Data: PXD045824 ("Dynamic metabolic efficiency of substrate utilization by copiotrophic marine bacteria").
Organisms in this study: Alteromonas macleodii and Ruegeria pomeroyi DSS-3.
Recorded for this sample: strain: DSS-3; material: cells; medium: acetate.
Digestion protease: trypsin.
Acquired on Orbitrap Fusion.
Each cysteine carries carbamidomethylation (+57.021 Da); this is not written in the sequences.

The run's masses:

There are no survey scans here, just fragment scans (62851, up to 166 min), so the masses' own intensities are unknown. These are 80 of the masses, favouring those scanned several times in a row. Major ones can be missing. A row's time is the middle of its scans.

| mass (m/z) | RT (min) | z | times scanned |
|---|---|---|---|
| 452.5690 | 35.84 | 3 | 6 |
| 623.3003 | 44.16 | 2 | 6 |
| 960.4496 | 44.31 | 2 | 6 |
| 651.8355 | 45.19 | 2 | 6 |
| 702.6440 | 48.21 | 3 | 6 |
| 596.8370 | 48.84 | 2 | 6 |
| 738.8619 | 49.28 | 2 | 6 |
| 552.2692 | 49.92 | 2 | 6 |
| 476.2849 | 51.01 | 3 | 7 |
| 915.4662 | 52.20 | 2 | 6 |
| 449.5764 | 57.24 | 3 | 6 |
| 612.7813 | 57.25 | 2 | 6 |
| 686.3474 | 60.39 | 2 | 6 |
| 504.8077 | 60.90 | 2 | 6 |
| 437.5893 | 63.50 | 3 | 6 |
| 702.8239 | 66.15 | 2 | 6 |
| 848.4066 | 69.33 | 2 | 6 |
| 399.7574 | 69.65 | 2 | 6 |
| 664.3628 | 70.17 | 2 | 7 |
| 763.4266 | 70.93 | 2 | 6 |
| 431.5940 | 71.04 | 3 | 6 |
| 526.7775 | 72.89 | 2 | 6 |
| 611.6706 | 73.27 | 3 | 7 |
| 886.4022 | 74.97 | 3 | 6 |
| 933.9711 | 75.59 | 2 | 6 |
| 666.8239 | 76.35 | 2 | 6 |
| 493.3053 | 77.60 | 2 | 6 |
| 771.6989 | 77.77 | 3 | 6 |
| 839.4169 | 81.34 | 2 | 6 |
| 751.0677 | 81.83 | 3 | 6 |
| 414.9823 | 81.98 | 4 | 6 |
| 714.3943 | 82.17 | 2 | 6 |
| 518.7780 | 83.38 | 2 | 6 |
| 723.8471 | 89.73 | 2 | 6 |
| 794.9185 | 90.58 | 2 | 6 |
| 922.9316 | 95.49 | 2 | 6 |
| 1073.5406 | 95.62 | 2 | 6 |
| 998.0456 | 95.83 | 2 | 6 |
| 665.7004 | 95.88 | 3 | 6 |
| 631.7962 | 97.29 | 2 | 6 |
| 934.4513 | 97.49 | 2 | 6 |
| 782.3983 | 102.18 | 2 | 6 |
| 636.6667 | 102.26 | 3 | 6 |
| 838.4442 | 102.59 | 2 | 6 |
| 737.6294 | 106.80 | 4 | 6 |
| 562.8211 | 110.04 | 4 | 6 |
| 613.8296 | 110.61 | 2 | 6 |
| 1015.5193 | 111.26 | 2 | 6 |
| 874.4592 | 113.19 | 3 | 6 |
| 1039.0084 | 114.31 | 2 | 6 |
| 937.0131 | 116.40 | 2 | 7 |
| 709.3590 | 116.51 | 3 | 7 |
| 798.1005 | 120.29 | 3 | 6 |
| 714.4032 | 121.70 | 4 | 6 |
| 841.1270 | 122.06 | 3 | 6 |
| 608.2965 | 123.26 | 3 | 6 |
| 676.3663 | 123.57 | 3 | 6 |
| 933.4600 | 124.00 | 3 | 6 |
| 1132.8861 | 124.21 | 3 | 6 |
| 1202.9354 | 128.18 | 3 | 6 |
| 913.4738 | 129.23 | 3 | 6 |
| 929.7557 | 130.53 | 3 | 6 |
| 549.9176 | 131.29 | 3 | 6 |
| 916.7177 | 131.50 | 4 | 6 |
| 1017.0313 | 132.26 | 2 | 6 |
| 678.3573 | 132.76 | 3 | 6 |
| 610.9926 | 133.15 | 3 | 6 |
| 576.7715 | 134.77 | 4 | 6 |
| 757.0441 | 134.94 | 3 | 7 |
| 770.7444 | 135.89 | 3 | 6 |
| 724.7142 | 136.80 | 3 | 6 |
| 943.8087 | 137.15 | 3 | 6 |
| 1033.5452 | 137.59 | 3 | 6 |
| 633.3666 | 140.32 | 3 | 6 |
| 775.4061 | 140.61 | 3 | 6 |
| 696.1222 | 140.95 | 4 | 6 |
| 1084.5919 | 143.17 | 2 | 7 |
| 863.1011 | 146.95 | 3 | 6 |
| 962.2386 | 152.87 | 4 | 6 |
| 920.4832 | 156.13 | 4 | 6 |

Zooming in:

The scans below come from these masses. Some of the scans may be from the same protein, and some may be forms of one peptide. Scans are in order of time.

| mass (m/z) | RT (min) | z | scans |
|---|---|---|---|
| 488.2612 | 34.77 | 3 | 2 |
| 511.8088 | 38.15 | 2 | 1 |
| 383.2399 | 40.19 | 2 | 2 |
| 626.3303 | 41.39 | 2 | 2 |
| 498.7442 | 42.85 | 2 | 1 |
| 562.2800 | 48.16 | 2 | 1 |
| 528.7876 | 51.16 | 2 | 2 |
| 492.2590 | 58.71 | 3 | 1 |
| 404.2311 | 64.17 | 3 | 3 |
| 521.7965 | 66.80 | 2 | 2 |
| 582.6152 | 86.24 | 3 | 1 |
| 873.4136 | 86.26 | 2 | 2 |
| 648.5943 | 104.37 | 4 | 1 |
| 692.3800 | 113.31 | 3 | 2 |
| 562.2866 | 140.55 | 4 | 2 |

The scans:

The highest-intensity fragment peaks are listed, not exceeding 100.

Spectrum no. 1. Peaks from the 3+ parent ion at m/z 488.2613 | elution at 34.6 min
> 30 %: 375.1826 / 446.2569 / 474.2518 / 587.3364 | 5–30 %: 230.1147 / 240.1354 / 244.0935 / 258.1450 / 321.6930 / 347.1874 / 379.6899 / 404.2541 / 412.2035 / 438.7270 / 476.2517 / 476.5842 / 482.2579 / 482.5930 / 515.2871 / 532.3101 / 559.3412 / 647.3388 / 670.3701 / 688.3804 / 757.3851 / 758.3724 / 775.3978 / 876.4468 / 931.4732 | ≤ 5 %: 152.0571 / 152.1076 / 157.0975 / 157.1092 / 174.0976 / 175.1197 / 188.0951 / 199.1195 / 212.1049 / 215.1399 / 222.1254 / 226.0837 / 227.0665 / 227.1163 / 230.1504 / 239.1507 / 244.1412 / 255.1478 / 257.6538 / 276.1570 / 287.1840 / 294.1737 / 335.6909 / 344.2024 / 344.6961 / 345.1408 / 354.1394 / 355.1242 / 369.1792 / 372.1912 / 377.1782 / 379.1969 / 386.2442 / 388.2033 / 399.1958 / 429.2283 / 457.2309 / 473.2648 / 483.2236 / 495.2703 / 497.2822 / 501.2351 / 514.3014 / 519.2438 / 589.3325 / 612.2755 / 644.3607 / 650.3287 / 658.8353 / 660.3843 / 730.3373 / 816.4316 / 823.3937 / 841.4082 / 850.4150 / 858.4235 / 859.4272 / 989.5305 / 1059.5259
Match: RSMVLTQDQKEK (prob. 99%)
Peak annotations: b4+ at 474.2518; b5+ at 587.3364; a4+ at 446.2569; b3+ at 375.1826; y7+ at 876.4468; y5+ at 647.3388; a5+ at 559.3412; y6-NH3+ at 758.3724; y6+ at 775.3978; y2-H2O+ at 258.1450; b6-H2O+ at 670.3701; y3+ at 404.2541; y4-NH3+ at 515.2871; y4+ at 532.3101; precursor-NH3+++ at 482.5930; b6+ at 688.3804; y7++ at 438.7270; y6-NH3++ at 379.6899; a3+ at 347.1874; b8+ at 931.4732; precursor-H2O+++ at 482.2579; internal QD at 244.0935; y6-H2O+ at 757.3851; internal TQ at 230.1147; y2+ at 276.1570; b6++ at 344.6961; y6-H2O++ at 379.1969; b11++ at 658.8353; y4-H2O+ at 514.3014; y7-NH3+ at 859.4272; internal DQKE at 501.2351; y6++ at 388.2033; internal MVL at 344.2024; b6-H2O++ at 335.6909; b2+ at 244.1412; y8++ at 495.2703; internal TQD at 345.1408; internal LT at 215.1399; b3++ at 188.0951; b5++ at 294.1737; y8+ at 989.5305; b9+ at 1059.5259; internal DQK at 372.1912; b11-NH3++ at 650.3287; y3-H2O+ at 386.2442; b2-NH3+ at 227.1163; internal TQ-H2O at 212.1049; y4-H2O++ at 257.6538

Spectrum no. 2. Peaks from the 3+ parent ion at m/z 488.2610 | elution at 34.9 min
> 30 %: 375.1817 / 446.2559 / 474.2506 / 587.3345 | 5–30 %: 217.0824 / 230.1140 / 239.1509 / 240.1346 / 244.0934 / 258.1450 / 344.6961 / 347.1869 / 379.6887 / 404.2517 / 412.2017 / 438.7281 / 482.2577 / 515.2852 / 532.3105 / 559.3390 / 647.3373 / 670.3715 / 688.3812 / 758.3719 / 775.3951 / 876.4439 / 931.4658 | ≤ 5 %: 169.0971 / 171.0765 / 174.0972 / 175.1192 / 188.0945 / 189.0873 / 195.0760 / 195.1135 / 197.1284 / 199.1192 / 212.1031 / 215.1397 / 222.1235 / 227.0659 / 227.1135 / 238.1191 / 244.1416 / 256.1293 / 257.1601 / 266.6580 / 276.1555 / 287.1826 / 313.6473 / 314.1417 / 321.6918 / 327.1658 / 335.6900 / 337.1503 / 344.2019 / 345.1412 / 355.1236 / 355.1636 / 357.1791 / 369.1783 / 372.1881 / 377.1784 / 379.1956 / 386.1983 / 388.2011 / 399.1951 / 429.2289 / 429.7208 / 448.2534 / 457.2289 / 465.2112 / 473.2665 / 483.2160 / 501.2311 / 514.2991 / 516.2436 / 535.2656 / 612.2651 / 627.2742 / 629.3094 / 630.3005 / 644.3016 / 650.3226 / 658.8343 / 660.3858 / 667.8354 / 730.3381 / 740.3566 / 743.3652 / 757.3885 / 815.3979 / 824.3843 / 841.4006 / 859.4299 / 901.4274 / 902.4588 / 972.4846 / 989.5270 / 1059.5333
Same precursor as scan 1 and at about the same time. Shared peaks include scan 1's y3+, y4+, y5+, y6+, y6++, y7+, y7++ and y8+.
Match: RSMVLTQDQKEK (prob. 99%)
Peak annotations: b4+ at 474.2506; b5+ at 587.3345; a4+ at 446.2559; b3+ at 375.1817; y5+ at 647.3373; a5+ at 559.3390; y7+ at 876.4439; y6+ at 775.3951; y6-NH3+ at 758.3719; y2-H2O+ at 258.1450; y4+ at 532.3105; b6-H2O+ at 670.3715; precursor-H2O+++ at 482.2577; b6+ at 688.3812; y4-NH3+ at 515.2852; y3+ at 404.2517; b6++ at 344.6961; y6-NH3++ at 379.6887; internal QD at 244.0934; a3+ at 347.1869; b8+ at 931.4658; y7++ at 438.7281; internal TQ at 230.1140; internal DQKE at 501.2311; y2+ at 276.1555; y4-H2O+ at 514.2991; b6-H2O++ at 335.6900; b2+ at 244.1416; b11++ at 658.8343; y6-H2O+ at 757.3885; y6-H2O++ at 379.1956; y6++ at 388.2011; a6+ at 660.3858; internal MVL at 344.2019; y8+ at 989.5270; internal LT-H2O at 197.1284; internal DQK at 372.1881; b2-NH3+ at 227.1135; y4++ at 266.6580; b3++ at 188.0945; y7-H2O++ at 429.7208; internal TQD at 345.1412; internal TQ-H2O at 212.1031; b11-NH3++ at 650.3226; internal QK at 257.1601; internal LT at 215.1397; b9+ at 1059.5333

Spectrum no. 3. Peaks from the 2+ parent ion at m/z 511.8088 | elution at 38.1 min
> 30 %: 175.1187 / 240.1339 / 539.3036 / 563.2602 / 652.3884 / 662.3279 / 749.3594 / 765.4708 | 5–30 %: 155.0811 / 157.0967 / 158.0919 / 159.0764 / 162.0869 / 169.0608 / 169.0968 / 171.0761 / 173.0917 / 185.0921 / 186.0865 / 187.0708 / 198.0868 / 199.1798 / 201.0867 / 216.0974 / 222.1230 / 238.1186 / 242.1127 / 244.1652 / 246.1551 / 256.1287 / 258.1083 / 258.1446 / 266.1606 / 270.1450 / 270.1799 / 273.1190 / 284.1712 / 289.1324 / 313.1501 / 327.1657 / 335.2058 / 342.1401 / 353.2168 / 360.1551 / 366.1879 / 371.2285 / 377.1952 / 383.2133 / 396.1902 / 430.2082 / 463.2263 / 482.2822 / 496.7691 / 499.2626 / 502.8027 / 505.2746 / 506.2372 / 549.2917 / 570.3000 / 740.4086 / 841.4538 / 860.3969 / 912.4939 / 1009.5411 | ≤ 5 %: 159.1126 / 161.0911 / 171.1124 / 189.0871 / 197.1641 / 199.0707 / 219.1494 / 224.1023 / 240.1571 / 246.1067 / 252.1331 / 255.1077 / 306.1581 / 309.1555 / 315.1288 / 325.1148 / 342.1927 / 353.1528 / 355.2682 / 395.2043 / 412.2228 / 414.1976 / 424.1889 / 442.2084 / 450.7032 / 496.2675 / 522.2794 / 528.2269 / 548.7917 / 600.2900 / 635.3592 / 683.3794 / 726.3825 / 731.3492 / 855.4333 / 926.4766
Match: EKILGVHAR (prob. 99%)
Peak annotations: y6+ at 652.3884; y5+ at 539.3036; b2-H2O+ at 240.1339; y7+ at 765.4708; y1+ at 175.1187; b3+ at 371.2285; b3-H2O+ at 353.2168; b2+ at 258.1446; y3+ at 383.2133; y1-NH3+ at 158.0919; precursor-H2O++ at 502.8027; y2+ at 246.1551; y4+ at 482.2822; y3-NH3+ at 366.1879; internal LGV at 270.1799; y6-NH3+ at 635.3592; y5-NH3+ at 522.2794; internal KIL at 355.2682
Apparently also in the isolation window: SGQSVGEAMR (2+, m/z 511.24): b3+ at 273.1190; y2+ at 306.1581; y3+ at 377.1952; y4+ at 506.2372; y5+ at 563.2602; y6+ at 662.3279; y7+ at 749.3594

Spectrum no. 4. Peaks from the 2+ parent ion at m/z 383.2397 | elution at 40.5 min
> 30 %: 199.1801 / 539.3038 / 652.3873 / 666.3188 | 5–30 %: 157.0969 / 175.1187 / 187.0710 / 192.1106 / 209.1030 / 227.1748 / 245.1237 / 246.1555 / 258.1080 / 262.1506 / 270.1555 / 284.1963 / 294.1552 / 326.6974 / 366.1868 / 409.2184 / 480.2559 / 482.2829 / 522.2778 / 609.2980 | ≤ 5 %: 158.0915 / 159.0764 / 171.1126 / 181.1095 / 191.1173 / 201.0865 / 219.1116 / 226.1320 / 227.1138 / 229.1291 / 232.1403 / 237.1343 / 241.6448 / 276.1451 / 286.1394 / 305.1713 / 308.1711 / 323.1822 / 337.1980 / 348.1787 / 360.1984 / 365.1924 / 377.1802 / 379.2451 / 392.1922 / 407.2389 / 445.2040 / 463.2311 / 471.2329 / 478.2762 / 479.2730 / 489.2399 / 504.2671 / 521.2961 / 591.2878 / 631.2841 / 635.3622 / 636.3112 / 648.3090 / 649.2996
Relative to scan 3, this peptide measures about 257.14 Da lighter. The peaks in common include scan 3's y1+, y2+, y4+, y5+ and y6+.
Match: ILGVHAR (prob. 98%)
Peak annotations: y5+ at 539.3038; a2+ at 199.1801; y6+ at 652.3873; y1+ at 175.1187; y6++ at 326.6974; y5++ at 270.1555; internal GVH at 294.1552; y3-NH3+ at 366.1868; b2+ at 227.1748; y2+ at 246.1555; y5-NH3+ at 522.2778; y4+ at 482.2829; internal HA at 209.1030; b3+ at 284.1963; internal GVHA at 365.1924; y1-NH3+ at 158.0915; y4++ at 241.6448; y6-NH3+ at 635.3622; internal VHA at 308.1711; internal VH at 237.1343; internal LGVH at 407.2389; internal LG at 171.1126; y2-NH3+ at 229.1291; internal HA-CO at 181.1095
Apparently also in the isolation window: VGEAFSR (2+, m/z 383.20): b2+ at 157.0969; y2+ at 262.1506; b3+ at 286.1394; y3+ at 409.2184; y4+ at 480.2559; y5+ at 609.2980; y6+ at 666.3188

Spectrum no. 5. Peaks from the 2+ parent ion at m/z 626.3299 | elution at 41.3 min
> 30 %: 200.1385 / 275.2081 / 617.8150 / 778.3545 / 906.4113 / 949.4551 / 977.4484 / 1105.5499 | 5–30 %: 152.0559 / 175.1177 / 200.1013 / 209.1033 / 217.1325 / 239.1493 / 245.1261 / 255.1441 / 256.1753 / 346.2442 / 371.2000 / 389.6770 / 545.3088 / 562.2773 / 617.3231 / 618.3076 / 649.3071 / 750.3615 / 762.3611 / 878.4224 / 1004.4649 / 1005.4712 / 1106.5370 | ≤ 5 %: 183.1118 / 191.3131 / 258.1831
Match: VRDMFEQAKK (prob. 99%)
Peak annotations: b8+ at 977.4484; a8+ at 949.4551; b7+ at 906.4113; b6+ at 778.3545; b9+ at 1105.5499; y2+ at 275.2081; internal AK at 200.1385; precursor-NH3++ at 617.8150; b5+ at 649.3071; b2-NH3+ at 239.1493; y3+ at 346.2442; precursor-H2O++ at 617.3231; a7+ at 878.4224; a6+ at 750.3615; b3+ at 371.2000; b6++ at 389.6770; b2+ at 256.1753; internal QA at 200.1013; y2-NH3+ at 258.1831

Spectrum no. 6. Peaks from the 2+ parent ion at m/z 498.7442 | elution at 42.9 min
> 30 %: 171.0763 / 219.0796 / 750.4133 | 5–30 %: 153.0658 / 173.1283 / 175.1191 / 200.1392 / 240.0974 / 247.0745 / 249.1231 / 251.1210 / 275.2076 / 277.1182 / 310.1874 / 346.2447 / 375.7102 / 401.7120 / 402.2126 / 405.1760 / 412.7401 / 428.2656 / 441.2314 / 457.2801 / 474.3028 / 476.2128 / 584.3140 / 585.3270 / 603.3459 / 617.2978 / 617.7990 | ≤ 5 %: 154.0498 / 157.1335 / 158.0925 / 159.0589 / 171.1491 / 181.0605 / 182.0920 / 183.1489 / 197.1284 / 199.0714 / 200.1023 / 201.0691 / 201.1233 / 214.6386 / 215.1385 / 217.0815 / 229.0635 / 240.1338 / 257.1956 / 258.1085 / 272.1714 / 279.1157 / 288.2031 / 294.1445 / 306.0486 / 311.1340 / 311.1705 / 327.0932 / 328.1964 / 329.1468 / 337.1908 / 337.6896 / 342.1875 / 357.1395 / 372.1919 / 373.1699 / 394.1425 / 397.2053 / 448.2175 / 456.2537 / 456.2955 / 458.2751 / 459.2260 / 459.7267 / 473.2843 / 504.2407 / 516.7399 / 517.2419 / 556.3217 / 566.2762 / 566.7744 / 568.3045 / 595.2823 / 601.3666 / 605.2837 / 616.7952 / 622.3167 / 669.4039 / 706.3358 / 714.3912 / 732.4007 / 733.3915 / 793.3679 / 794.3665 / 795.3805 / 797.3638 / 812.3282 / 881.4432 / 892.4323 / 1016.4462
Relative to scan 5, this peptide measures about 255.17 Da lighter. Shared peaks include scan 5's y2+ and y3+. Moved by the same mass: scan 5's b5+ to 394.1425 (b3+ here).
Match: DMFEQAKK (prob. 99%)
Peak annotations: a2+ at 219.0796; y6+ at 750.4133; y5+ at 603.3459; b2+ at 247.0745; internal FEQ at 405.1760; y4+ at 474.3028; y6++ at 375.7102; internal FE at 277.1182; y2+ at 275.2076; y3+ at 346.2447; internal AK at 200.1392; internal FEQA at 476.2128; y4-NH3+ at 457.2801; internal FE-CO at 249.1231; internal MF-CO at 251.1210; y7++ at 441.2314; internal EQ-H2O at 240.0974; b2-H2O+ at 229.0635; internal EQ at 258.1085; internal QAK at 328.1964; internal QA at 200.1023; y6-NH3+ at 733.3915; b3+ at 394.1425; internal EQA at 329.1468; y4-H2O+ at 456.2955; y2-H2O+ at 257.1956; y6-H2O+ at 732.4007; internal EQA-H2O at 311.1340; internal MF at 279.1157
Apparently also in the isolation window: ERGIQISTTNQDK (3+, m/z 497.26): b4+ at 456.2537; y4+ at 504.2407; b5+ at 584.3140; y5+ at 605.2837; y6+ at 706.3358; y7+ at 793.3679

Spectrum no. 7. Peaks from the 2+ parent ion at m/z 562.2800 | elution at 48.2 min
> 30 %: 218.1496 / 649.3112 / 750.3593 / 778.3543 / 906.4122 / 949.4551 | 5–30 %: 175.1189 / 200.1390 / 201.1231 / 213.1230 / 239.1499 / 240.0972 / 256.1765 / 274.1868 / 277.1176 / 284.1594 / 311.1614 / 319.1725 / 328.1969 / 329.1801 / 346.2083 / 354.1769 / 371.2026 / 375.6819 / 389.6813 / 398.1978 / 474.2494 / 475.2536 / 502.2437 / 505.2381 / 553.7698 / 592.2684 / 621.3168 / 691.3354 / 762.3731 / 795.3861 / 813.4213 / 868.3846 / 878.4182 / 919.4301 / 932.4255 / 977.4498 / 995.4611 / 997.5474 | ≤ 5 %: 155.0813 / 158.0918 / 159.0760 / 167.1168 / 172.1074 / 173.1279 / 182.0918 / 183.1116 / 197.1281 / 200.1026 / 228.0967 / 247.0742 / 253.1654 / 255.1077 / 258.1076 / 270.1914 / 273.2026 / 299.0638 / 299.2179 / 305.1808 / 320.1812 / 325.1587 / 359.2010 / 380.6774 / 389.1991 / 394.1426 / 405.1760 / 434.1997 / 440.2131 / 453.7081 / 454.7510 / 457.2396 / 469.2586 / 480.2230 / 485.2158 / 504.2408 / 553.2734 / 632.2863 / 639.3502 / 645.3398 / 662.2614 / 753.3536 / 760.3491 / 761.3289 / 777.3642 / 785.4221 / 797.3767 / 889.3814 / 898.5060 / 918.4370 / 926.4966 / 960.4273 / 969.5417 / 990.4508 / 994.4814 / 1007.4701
Against scan 5, this peptide measures about 128.10 Da lighter. Shared peaks include that scan's b2+, b3+, b5+, b6+, b6++, b7+ and b8+. Shifted by that mass: scan 5's y3+ to 218.1496 (y2+ here).
Match: VRDMFEQAK (prob. 99%)
Peak annotations: b6+ at 778.3543; b7+ at 906.4122; y2+ at 218.1496; b5+ at 649.3112; a8+ at 949.4551; a6+ at 750.3593; b2-NH3+ at 239.1499; y3-NH3+ at 329.1801; b4+ at 502.2437; b8+ at 977.4498; a7+ at 878.4182; a5+ at 621.3168; b3+ at 371.2026; precursor-NH3++ at 553.7698; y3-H2O+ at 328.1969; b3-NH3+ at 354.1769; b6++ at 389.6813; y2-H2O+ at 200.1390; b2+ at 256.1765; y3+ at 346.2083; y2-NH3+ at 201.1231; internal EQ-H2O at 240.0972; internal FE at 277.1176; y7+ at 868.3846; y4+ at 475.2536; a4+ at 474.2494; y6+ at 753.3536; y4-H2O+ at 457.2396; b7++ at 453.7081; internal DM at 247.0742; b5-NH3+ at 632.2863; b8-NH3+ at 960.4273; b7-NH3+ at 889.3814; internal FEQ at 405.1760; b4-NH3+ at 485.2158; internal EQ at 258.1076; b6-NH3+ at 761.3289; b5++ at 325.1587; precursor-H2O++ at 553.2734; internal DMF at 394.1426; internal QA at 200.1026; internal QA-CO at 172.1074; b6-H2O++ at 380.6774; b8-H2O++ at 480.2230; b6-H2O+ at 760.3491

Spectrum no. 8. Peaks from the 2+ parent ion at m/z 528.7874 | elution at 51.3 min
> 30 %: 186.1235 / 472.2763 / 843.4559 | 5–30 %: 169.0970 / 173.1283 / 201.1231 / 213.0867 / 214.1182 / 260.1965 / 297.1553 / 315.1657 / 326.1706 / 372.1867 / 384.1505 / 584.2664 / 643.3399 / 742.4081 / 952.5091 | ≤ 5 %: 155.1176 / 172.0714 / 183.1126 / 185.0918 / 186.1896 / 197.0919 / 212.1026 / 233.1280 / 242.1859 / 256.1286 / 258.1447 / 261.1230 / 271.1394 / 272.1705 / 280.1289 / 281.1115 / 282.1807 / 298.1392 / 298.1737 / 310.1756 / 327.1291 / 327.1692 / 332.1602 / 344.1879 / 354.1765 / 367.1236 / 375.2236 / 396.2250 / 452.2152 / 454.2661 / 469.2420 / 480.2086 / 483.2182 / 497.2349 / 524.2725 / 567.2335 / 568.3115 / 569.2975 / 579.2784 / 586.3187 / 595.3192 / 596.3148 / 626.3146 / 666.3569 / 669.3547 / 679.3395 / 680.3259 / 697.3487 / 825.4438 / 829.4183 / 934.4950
Match: NVTVGNPDIK (prob. 99%)
Peak annotations: a2+ at 186.1235; y8+ at 843.4559; y4+ at 472.2763; y6+ at 643.3399; b2+ at 214.1182; y2+ at 260.1965; y7+ at 742.4081; internal PD at 213.0867; b3-H2O+ at 297.1553; internal VT-CO at 173.1283; internal VT at 201.1231; internal PDI at 326.1706; internal GNPD at 384.1505; internal TVGN at 372.1867; b3+ at 315.1657; y4-H2O+ at 454.2661; y5+ at 586.3187; b2-NH3+ at 197.0919; internal VGN at 271.1394; internal GN at 172.0714; internal VT-H2O at 183.1126; y6-NH3+ at 626.3146; y2-H2O+ at 242.1859; b4-H2O+ at 396.2250; y3+ at 375.2236; internal NP at 212.1026; internal NPD at 327.1291; y8-H2O+ at 825.4438; b3-NH3+ at 298.1392; internal PD-CO at 185.0918; y5-NH3+ at 569.2975; internal TVG at 258.1447; y5-H2O+ at 568.3115

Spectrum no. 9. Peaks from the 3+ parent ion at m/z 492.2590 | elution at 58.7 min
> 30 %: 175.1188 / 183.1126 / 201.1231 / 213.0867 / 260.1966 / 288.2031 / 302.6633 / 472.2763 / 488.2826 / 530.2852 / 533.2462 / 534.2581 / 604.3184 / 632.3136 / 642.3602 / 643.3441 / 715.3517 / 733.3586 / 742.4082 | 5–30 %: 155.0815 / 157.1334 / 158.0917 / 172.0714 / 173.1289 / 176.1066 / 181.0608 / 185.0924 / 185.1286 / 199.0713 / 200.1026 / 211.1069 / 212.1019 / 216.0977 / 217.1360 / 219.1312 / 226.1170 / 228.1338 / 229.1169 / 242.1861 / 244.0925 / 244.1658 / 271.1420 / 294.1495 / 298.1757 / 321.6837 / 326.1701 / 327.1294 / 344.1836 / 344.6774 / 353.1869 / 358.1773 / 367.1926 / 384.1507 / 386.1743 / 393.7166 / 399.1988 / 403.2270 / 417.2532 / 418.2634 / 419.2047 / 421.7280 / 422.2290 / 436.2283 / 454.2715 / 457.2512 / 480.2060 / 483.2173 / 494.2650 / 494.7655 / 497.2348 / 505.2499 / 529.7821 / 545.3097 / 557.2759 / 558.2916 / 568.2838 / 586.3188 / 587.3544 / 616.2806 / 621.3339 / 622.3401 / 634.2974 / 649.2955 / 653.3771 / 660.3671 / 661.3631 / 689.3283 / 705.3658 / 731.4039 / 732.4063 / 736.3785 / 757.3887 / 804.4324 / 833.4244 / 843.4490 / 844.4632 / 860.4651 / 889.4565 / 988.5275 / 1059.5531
Compared with scan 8, the neutral mass is about 418.19 Da heavier. Shared peaks include that scan's y2+, y4+, y5+, y6+, y7+ and y8+. Moved by the same mass: scan 8's b2+ to 632.3136 (b5+ here), b3+ to 733.3586 (b6+ here).
Match: FDRNVTVGNPDIK (prob. 99%)
Peak annotations: y6+ at 643.3441; y2+ at 260.1966; y4+ at 472.2763; b4+ at 533.2462; y7+ at 742.4082; b6-H2O+ at 715.3517; a5+ at 604.3184; b6+ at 733.3586; b5+ at 632.3136; internal PDI at 326.1701; b3+ at 419.2047; internal GNPD at 384.1507; a4+ at 505.2499; y5+ at 586.3188; y8+ at 843.4490; a6+ at 705.3658; internal VGN at 271.1420; y8++ at 422.2290; b6-H2O++ at 358.1773; y2-H2O+ at 242.1861; y4-H2O+ at 454.2715; b8-H2O++ at 436.2283; internal NPD at 327.1294; b8+ at 889.4565

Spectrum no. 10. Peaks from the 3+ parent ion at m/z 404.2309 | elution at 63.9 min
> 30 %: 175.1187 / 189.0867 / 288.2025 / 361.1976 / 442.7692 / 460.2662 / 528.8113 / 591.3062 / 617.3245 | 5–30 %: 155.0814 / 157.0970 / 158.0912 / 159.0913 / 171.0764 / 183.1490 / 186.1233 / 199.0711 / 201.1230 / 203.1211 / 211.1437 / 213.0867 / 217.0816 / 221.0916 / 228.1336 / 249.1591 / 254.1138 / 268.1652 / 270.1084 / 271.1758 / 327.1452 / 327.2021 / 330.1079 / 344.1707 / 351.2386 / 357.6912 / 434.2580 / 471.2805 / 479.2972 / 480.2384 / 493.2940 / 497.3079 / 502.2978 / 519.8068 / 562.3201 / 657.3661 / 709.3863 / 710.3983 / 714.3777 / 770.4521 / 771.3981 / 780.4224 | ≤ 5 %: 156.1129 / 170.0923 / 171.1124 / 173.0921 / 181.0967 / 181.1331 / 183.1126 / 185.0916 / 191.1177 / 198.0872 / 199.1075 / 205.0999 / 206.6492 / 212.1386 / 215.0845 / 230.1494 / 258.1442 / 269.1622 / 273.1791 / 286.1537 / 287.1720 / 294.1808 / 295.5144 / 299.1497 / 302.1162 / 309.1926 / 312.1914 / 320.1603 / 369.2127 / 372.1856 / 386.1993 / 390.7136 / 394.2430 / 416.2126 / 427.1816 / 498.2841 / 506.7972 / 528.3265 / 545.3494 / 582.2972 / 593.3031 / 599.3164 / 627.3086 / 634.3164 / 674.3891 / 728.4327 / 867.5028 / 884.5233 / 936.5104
Match: KTPLGPDVDLR (prob. 99%)
Peak annotations: y2+ at 288.2025; y1+ at 175.1187; y5+ at 617.3245; y4+ at 502.2978; internal PLG at 268.1652; b7+ at 709.3863; b5-H2O+ at 479.2972; b5++ at 249.1591; y6++ at 357.6912; internal GPD at 270.1084; b5+ at 497.3079; y1-NH3+ at 158.0912; y7+ at 771.3981; b3+ at 327.2021; y2-NH3+ at 271.1758; y6+ at 714.3777; b2+ at 230.1494; internal TPLG at 369.2127; internal PDVD at 427.1816; internal TPL at 312.1914; b2-H2O+ at 212.1386; y5-H2O+ at 599.3164; b3-H2O+ at 309.1926; y7++ at 386.1993; internal TPL-H2O at 294.1808

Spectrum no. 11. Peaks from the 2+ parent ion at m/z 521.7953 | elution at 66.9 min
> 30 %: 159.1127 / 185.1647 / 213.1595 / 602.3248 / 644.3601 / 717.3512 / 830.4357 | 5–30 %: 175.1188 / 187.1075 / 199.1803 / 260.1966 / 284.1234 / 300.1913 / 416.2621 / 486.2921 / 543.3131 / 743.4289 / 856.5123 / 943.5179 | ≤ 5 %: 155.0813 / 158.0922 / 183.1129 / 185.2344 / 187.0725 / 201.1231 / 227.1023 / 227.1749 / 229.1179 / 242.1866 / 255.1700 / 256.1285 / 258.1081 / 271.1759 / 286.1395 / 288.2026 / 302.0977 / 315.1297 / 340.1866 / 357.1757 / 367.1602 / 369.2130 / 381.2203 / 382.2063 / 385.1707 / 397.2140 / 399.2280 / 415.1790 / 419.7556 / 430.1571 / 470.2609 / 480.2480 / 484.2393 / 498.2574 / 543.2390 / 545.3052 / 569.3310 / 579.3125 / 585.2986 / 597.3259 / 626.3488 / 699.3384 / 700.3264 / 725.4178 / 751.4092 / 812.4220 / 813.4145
Match: VILDGEQIR (prob. 99%)
Peak annotations: y7+ at 830.4357; a2+ at 185.1647; y5+ at 602.3248; y6+ at 717.3512; b2+ at 213.1595; y1+ at 175.1188; y3+ at 416.2621; y8+ at 943.5179; internal IL-CO at 199.1803; y7-NH3+ at 813.4145; internal LD-CO at 201.1231; internal GEQ at 315.1297; internal LD at 229.1179; y2+ at 288.2026; y4+ at 545.3052; y7-H2O+ at 812.4220; internal DGEQ at 430.1571; y6-NH3+ at 700.3264; internal DGE at 302.0977; y2-NH3+ at 271.1759; internal GE at 187.0725; y1-NH3+ at 158.0922; internal IL at 227.1749; y6-H2O+ at 699.3384; y5-NH3+ at 585.2986; internal LDG at 286.1395; internal EQ at 258.1081; internal LDGE at 415.1790
Apparently also in the isolation window: SVIVTGPELK (2+, m/z 521.81): b2+ at 187.1075; y2+ at 260.1966; b3+ at 300.1913; y4+ at 486.2921; y5+ at 543.3131; y6+ at 644.3601; y7+ at 743.4289; y8+ at 856.5123

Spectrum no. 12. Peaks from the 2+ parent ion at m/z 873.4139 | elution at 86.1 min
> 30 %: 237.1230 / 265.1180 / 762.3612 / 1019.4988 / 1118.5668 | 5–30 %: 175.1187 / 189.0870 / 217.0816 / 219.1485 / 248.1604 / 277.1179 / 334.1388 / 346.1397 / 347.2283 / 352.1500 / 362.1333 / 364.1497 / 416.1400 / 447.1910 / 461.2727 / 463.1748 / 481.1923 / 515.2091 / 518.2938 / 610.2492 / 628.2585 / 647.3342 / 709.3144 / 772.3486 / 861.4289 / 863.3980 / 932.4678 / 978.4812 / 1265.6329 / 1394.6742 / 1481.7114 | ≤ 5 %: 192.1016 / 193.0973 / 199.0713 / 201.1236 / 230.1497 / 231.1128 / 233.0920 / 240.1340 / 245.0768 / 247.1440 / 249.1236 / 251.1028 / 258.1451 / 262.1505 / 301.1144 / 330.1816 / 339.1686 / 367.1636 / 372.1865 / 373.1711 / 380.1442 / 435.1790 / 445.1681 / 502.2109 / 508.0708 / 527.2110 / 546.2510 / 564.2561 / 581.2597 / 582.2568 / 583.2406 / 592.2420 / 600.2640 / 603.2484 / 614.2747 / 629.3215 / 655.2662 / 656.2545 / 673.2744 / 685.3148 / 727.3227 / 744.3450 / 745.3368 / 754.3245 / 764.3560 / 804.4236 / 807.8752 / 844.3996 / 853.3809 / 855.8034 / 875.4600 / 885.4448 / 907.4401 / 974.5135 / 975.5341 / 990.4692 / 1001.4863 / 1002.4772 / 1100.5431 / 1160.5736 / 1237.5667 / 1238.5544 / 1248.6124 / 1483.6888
Match: TYSEFVSAVDEGNVTK (prob. 99%)
Peak annotations: a2+ at 237.1230; y10+ at 1019.4988; b2+ at 265.1180; y11+ at 1118.5668; y7+ at 762.3612; y6+ at 647.3342; y8+ at 861.4289; internal SEF at 364.1497; internal SE at 217.0816; y9+ at 932.4678; y12+ at 1265.6329; y5+ at 518.2938; y14+ at 1481.7114; b3-H2O+ at 334.1388; y2+ at 248.1604; b3+ at 352.1500; b5-H2O+ at 610.2492; b4+ at 481.1923; internal YSE-H2O at 362.1333; internal FV-CO at 219.1485; y4+ at 461.2727; internal EF at 277.1179; internal SEF-H2O at 346.1397; y3+ at 347.2283; y13+ at 1394.6742; b5+ at 628.2585; internal DEGN at 416.1400; b6-H2O+ at 709.3144; internal SE-CO at 189.0870; b6+ at 727.3227; y10-H2O+ at 1001.4863; internal FV at 247.1440; y10-NH3+ at 1002.4772; a5+ at 600.2640; internal YS at 251.1028; internal EF-CO at 249.1236; internal SE-H2O at 199.0713; internal YSEF at 527.2110; y6-H2O+ at 629.3215; internal YSE at 380.1442; internal DE at 245.0768; y7-H2O+ at 744.3450; internal EGN at 301.1144; internal YS-H2O at 233.0920; internal GNVT at 372.1865; internal VSA at 258.1451; internal VT at 201.1236; internal SAVD at 373.1711; internal VSA-H2O at 240.1340; y12-NH3+ at 1248.6124; y2-H2O+ at 230.1497; y8-NH3+ at 844.3996; y7-NH3+ at 745.3368

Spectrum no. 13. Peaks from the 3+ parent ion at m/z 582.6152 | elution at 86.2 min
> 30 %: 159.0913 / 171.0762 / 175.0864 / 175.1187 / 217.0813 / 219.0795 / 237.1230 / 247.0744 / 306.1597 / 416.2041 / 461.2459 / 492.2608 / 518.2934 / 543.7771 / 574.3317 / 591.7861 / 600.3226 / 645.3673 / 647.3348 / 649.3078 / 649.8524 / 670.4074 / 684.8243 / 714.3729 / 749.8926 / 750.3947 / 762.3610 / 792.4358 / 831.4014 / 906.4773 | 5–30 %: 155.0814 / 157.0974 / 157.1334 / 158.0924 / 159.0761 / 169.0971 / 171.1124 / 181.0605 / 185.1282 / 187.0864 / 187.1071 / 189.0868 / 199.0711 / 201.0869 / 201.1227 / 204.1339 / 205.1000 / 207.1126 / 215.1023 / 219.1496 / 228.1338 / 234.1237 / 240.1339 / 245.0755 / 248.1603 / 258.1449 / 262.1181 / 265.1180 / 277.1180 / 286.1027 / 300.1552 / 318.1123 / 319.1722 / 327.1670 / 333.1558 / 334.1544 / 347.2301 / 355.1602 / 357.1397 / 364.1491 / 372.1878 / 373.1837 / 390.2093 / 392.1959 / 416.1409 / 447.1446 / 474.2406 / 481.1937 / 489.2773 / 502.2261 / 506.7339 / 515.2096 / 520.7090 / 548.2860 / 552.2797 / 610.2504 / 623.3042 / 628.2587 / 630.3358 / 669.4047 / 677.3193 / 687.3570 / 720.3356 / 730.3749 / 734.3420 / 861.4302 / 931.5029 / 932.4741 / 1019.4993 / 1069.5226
Same neutral mass as scan 12, at another charge and at about the same time. The peaks in common include that scan's y2+, y3+, y5+, y6+, y7+, y8+, y9+ and y10+.
Match: TYSEFVSAVDEGNVTK (prob. 90%)
Peak annotations: y7+ at 762.3610; a2+ at 237.1230; y5+ at 518.2934; y6+ at 647.3348; y2+ at 248.1603; y8+ at 861.4302; y10+ at 1019.4993; b5-H2O+ at 610.2504; b2+ at 265.1180; b5+ at 628.2587; y9+ at 932.4741; y3+ at 347.2301; b4+ at 481.1937
Apparently also in the isolation window: SGLNFALAAGSR (2+, m/z 582.31): y1+ at 175.1187; b3+ at 258.1449; y3+ at 319.1722; b4+ at 372.1878; y4+ at 390.2093; y5+ at 461.2459; y6+ at 574.3317; y7+ at 645.3673; y8+ at 792.4358; y9+ at 906.4773

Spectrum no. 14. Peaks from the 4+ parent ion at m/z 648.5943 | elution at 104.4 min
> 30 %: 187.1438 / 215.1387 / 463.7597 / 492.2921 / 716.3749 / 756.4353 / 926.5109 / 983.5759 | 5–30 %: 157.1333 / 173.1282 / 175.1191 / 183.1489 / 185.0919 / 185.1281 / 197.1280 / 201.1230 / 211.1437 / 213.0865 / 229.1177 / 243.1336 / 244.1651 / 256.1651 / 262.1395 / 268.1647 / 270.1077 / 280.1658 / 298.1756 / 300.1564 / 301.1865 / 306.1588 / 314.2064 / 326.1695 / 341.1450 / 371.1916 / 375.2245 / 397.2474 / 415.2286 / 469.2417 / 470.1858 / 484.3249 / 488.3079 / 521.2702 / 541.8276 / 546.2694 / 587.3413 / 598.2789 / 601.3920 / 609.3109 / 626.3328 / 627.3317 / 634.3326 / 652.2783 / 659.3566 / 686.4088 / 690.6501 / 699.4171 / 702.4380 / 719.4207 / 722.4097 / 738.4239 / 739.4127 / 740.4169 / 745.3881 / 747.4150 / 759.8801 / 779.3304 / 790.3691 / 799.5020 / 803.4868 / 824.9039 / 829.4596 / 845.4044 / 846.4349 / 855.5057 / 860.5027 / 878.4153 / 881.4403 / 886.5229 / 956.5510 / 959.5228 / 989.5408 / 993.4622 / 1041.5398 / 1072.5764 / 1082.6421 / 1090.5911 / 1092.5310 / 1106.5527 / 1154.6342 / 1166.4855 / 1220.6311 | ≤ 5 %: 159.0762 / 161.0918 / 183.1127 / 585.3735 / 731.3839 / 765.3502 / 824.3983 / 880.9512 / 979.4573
Match: TSDGRDFVTIKPGDAEVTTLLIDK (prob. 90%)
Peak annotations: y7+ at 803.4868; b10+ at 1092.5310; y6+ at 702.4380; y2+ at 262.1395; y4+ at 488.3079; b16++ at 845.4044; y3+ at 375.2245; b11+ at 1220.6311; y5+ at 601.3920; b7+ at 779.3304; a2+ at 161.0918; b9+ at 979.4573
Apparently also in the isolation window: TIVPSIVTELPK (2+, m/z 648.89): b2+ at 215.1387; y2+ at 244.1651; b3+ at 314.2064; y5+ at 587.3413; y6+ at 686.4088; y8+ at 886.5229; y9+ at 983.5759; y10+ at 1082.6421

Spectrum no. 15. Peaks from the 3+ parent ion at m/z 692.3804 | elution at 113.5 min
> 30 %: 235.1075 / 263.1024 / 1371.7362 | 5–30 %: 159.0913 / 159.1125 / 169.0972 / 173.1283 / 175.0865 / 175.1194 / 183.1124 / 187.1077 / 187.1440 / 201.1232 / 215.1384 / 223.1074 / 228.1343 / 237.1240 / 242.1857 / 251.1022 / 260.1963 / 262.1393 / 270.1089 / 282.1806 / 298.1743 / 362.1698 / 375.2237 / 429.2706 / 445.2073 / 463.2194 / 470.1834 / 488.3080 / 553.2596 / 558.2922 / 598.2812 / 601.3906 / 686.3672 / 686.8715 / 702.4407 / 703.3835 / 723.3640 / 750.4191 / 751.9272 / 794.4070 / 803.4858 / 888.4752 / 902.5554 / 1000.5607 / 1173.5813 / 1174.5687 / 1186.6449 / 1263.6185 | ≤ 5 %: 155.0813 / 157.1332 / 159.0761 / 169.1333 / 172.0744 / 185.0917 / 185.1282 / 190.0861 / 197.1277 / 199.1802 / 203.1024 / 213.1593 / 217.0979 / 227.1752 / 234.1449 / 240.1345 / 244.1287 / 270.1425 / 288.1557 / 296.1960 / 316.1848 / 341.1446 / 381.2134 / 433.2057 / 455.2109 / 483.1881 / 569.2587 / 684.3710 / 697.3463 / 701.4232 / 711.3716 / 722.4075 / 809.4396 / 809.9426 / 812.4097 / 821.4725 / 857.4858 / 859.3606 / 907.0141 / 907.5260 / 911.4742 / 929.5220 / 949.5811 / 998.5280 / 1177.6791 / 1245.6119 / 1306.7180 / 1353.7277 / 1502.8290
Compared with scan 14, the neutral mass is about 516.23 Da lighter. Shared peaks include scan 14's y2+, y3+, y4+, y5+, y6+ and y7+. Moved by the same mass: scan 14's b7+ to 263.1024 (b2+ here), b9+ to 463.2194 (b4+ here).
Match: DFVTIKPGDAEVTTLLIDK (prob. 99%)
Peak annotations: a2+ at 235.1075; b2+ at 263.1024; y13+ at 1371.7362; internal VT-CO at 173.1283; y7+ at 803.4858; internal VT at 201.1232; y2+ at 262.1393; y3+ at 375.2237; y14++ at 750.4191; y4+ at 488.3080; internal IK at 242.1857; y6+ at 702.4407; b4-H2O+ at 445.2073; y8+ at 902.5554; internal TI-CO at 187.1440; b11+ at 1173.5813; b3+ at 362.1698; y5+ at 601.3906; internal TI at 215.1384; b4+ at 463.2194; internal TTL-H2O at 298.1743; internal VT-H2O at 183.1124; y13++ M+1 at 686.8715; internal PGD at 270.1089; y13++ at 686.3672; b5-H2O+ at 558.2922; internal TTLL at 429.2706; internal PGDAEV at 569.2587; y13-H2O+ at 1353.7277; internal PG at 155.0813; internal TI-H2O at 197.1277; internal TT at 203.1024; internal PGDA at 341.1446; y16++ at 857.4858; internal TTL at 316.1848; internal TT-H2O at 185.0917; internal LL at 227.1752; y17++ at 907.0141; y2-H2O+ at 244.1287; internal LL-CO at 199.1802

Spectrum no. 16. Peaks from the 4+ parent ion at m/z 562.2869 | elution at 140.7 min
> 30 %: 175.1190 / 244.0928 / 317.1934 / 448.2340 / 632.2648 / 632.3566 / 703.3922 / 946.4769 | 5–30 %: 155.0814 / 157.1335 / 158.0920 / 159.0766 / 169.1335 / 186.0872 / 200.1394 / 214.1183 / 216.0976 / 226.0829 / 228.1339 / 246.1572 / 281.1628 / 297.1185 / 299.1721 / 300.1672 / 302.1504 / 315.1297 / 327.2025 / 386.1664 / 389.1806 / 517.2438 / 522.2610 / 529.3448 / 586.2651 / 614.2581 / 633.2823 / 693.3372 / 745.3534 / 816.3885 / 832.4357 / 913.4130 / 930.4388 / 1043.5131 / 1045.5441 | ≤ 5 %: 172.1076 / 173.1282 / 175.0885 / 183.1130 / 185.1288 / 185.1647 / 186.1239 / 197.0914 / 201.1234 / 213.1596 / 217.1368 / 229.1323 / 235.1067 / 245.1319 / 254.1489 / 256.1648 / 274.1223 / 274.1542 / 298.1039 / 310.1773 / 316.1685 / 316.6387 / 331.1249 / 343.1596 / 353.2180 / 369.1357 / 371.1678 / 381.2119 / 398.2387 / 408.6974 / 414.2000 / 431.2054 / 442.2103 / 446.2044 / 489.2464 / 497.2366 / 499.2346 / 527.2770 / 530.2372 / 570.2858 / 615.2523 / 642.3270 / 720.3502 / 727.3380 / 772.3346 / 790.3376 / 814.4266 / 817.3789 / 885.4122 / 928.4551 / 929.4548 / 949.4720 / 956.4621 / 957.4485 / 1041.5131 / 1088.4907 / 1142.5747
Match: GTPGFSGADLANLVNEAALMAAR (prob. 99%)
Peak annotations: y4+ at 448.2340; y6+ at 632.3566; y3+ at 317.1934; y9+ at 946.4769; y1+ at 175.1190; internal NE at 244.0928; y7+ at 703.3922; y10+ at 1045.5441; internal NEA at 315.1297; y8+ at 832.4357; a3+ at 228.1339; internal LAN at 299.1721; b2+ at 159.0766; internal AN at 186.0872; internal NE-H2O at 226.0829; internal PGFSGA at 517.2438; y2+ at 246.1572; internal PG at 155.0814; internal NLV at 327.2025; y3-NH3+ at 300.1672; y1-NH3+ at 158.0920; b7-H2O+ at 586.2651; y5++ at 281.1628; internal VN at 214.1183; internal PGFS at 389.1806; internal LA-CO at 157.1335; internal NEA-H2O at 297.1185; internal SGA at 216.0976; internal NEAA at 386.1664; internal PGF at 302.1504; b9+ at 790.3376; internal LM at 245.1319; y9-NH3+ at 929.4548; internal LM-CO at 217.1368; internal LV-CO at 185.1647; y2-NH3+ at 229.1323; internal SGAD at 331.1249; b10-H2O+ at 885.4122; internal LA at 185.1288; internal PGFSG at 446.2044; internal VN-CO at 186.1239; y8-H2O+ at 814.4266; internal MAA at 274.1223; y4-NH3+ at 431.2054; internal VNE at 343.1596; internal AAL at 256.1648; internal ALM at 316.1685; b5-H2O+ at 442.2103; internal ANLV at 398.2387; internal DLAN at 414.2000; internal LV at 213.1596; internal FS at 235.1067

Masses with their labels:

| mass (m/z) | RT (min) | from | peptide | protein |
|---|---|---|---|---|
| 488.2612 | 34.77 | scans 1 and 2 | RSMVLTQDQKEK | ftsH |
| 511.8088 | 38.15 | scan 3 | EKILGVHAR | ftsH |
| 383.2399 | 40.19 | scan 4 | ILGVHAR | ftsH |
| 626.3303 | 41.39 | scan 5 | VRDMFEQAKK | ftsH |
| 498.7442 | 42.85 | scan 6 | DMFEQAKK | ftsH |
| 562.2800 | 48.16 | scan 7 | VRDMFEQAK | ftsH |
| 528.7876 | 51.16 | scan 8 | NVTVGNPDIK | ftsH |
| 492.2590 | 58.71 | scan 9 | FDRNVTVGNPDIK | ftsH |
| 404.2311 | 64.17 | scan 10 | KTPLGPDVDLR | ftsH |
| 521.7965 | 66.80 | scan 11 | VILDGEQIR | ftsH |
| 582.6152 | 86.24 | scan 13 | TYSEFVSAVDEGNVTK | ftsH |
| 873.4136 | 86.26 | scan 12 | TYSEFVSAVDEGNVTK | ftsH |
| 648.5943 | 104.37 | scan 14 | TSDGRDFVTIKPGDAEVTTLLIDK | ftsH |
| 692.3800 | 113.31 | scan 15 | DFVTIKPGDAEVTTLLIDK | ftsH |
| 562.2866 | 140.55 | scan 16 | GTPGFSGADLANLVNEAALMAAR | ftsH |

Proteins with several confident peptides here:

- Scans 1, 2, 3, 4, 5, 6, 7, 8, 9, 10, 11, 12, 13, 14, 15 and 16: 14 peptides of ATP-dependent zinc metalloprotease FtsH (ftsH, Q5LNU8). These scans cover residues 39-63, 66-89, 237-246, 317-329, 332-351, 356-378 and 403-414 of its 639 residues.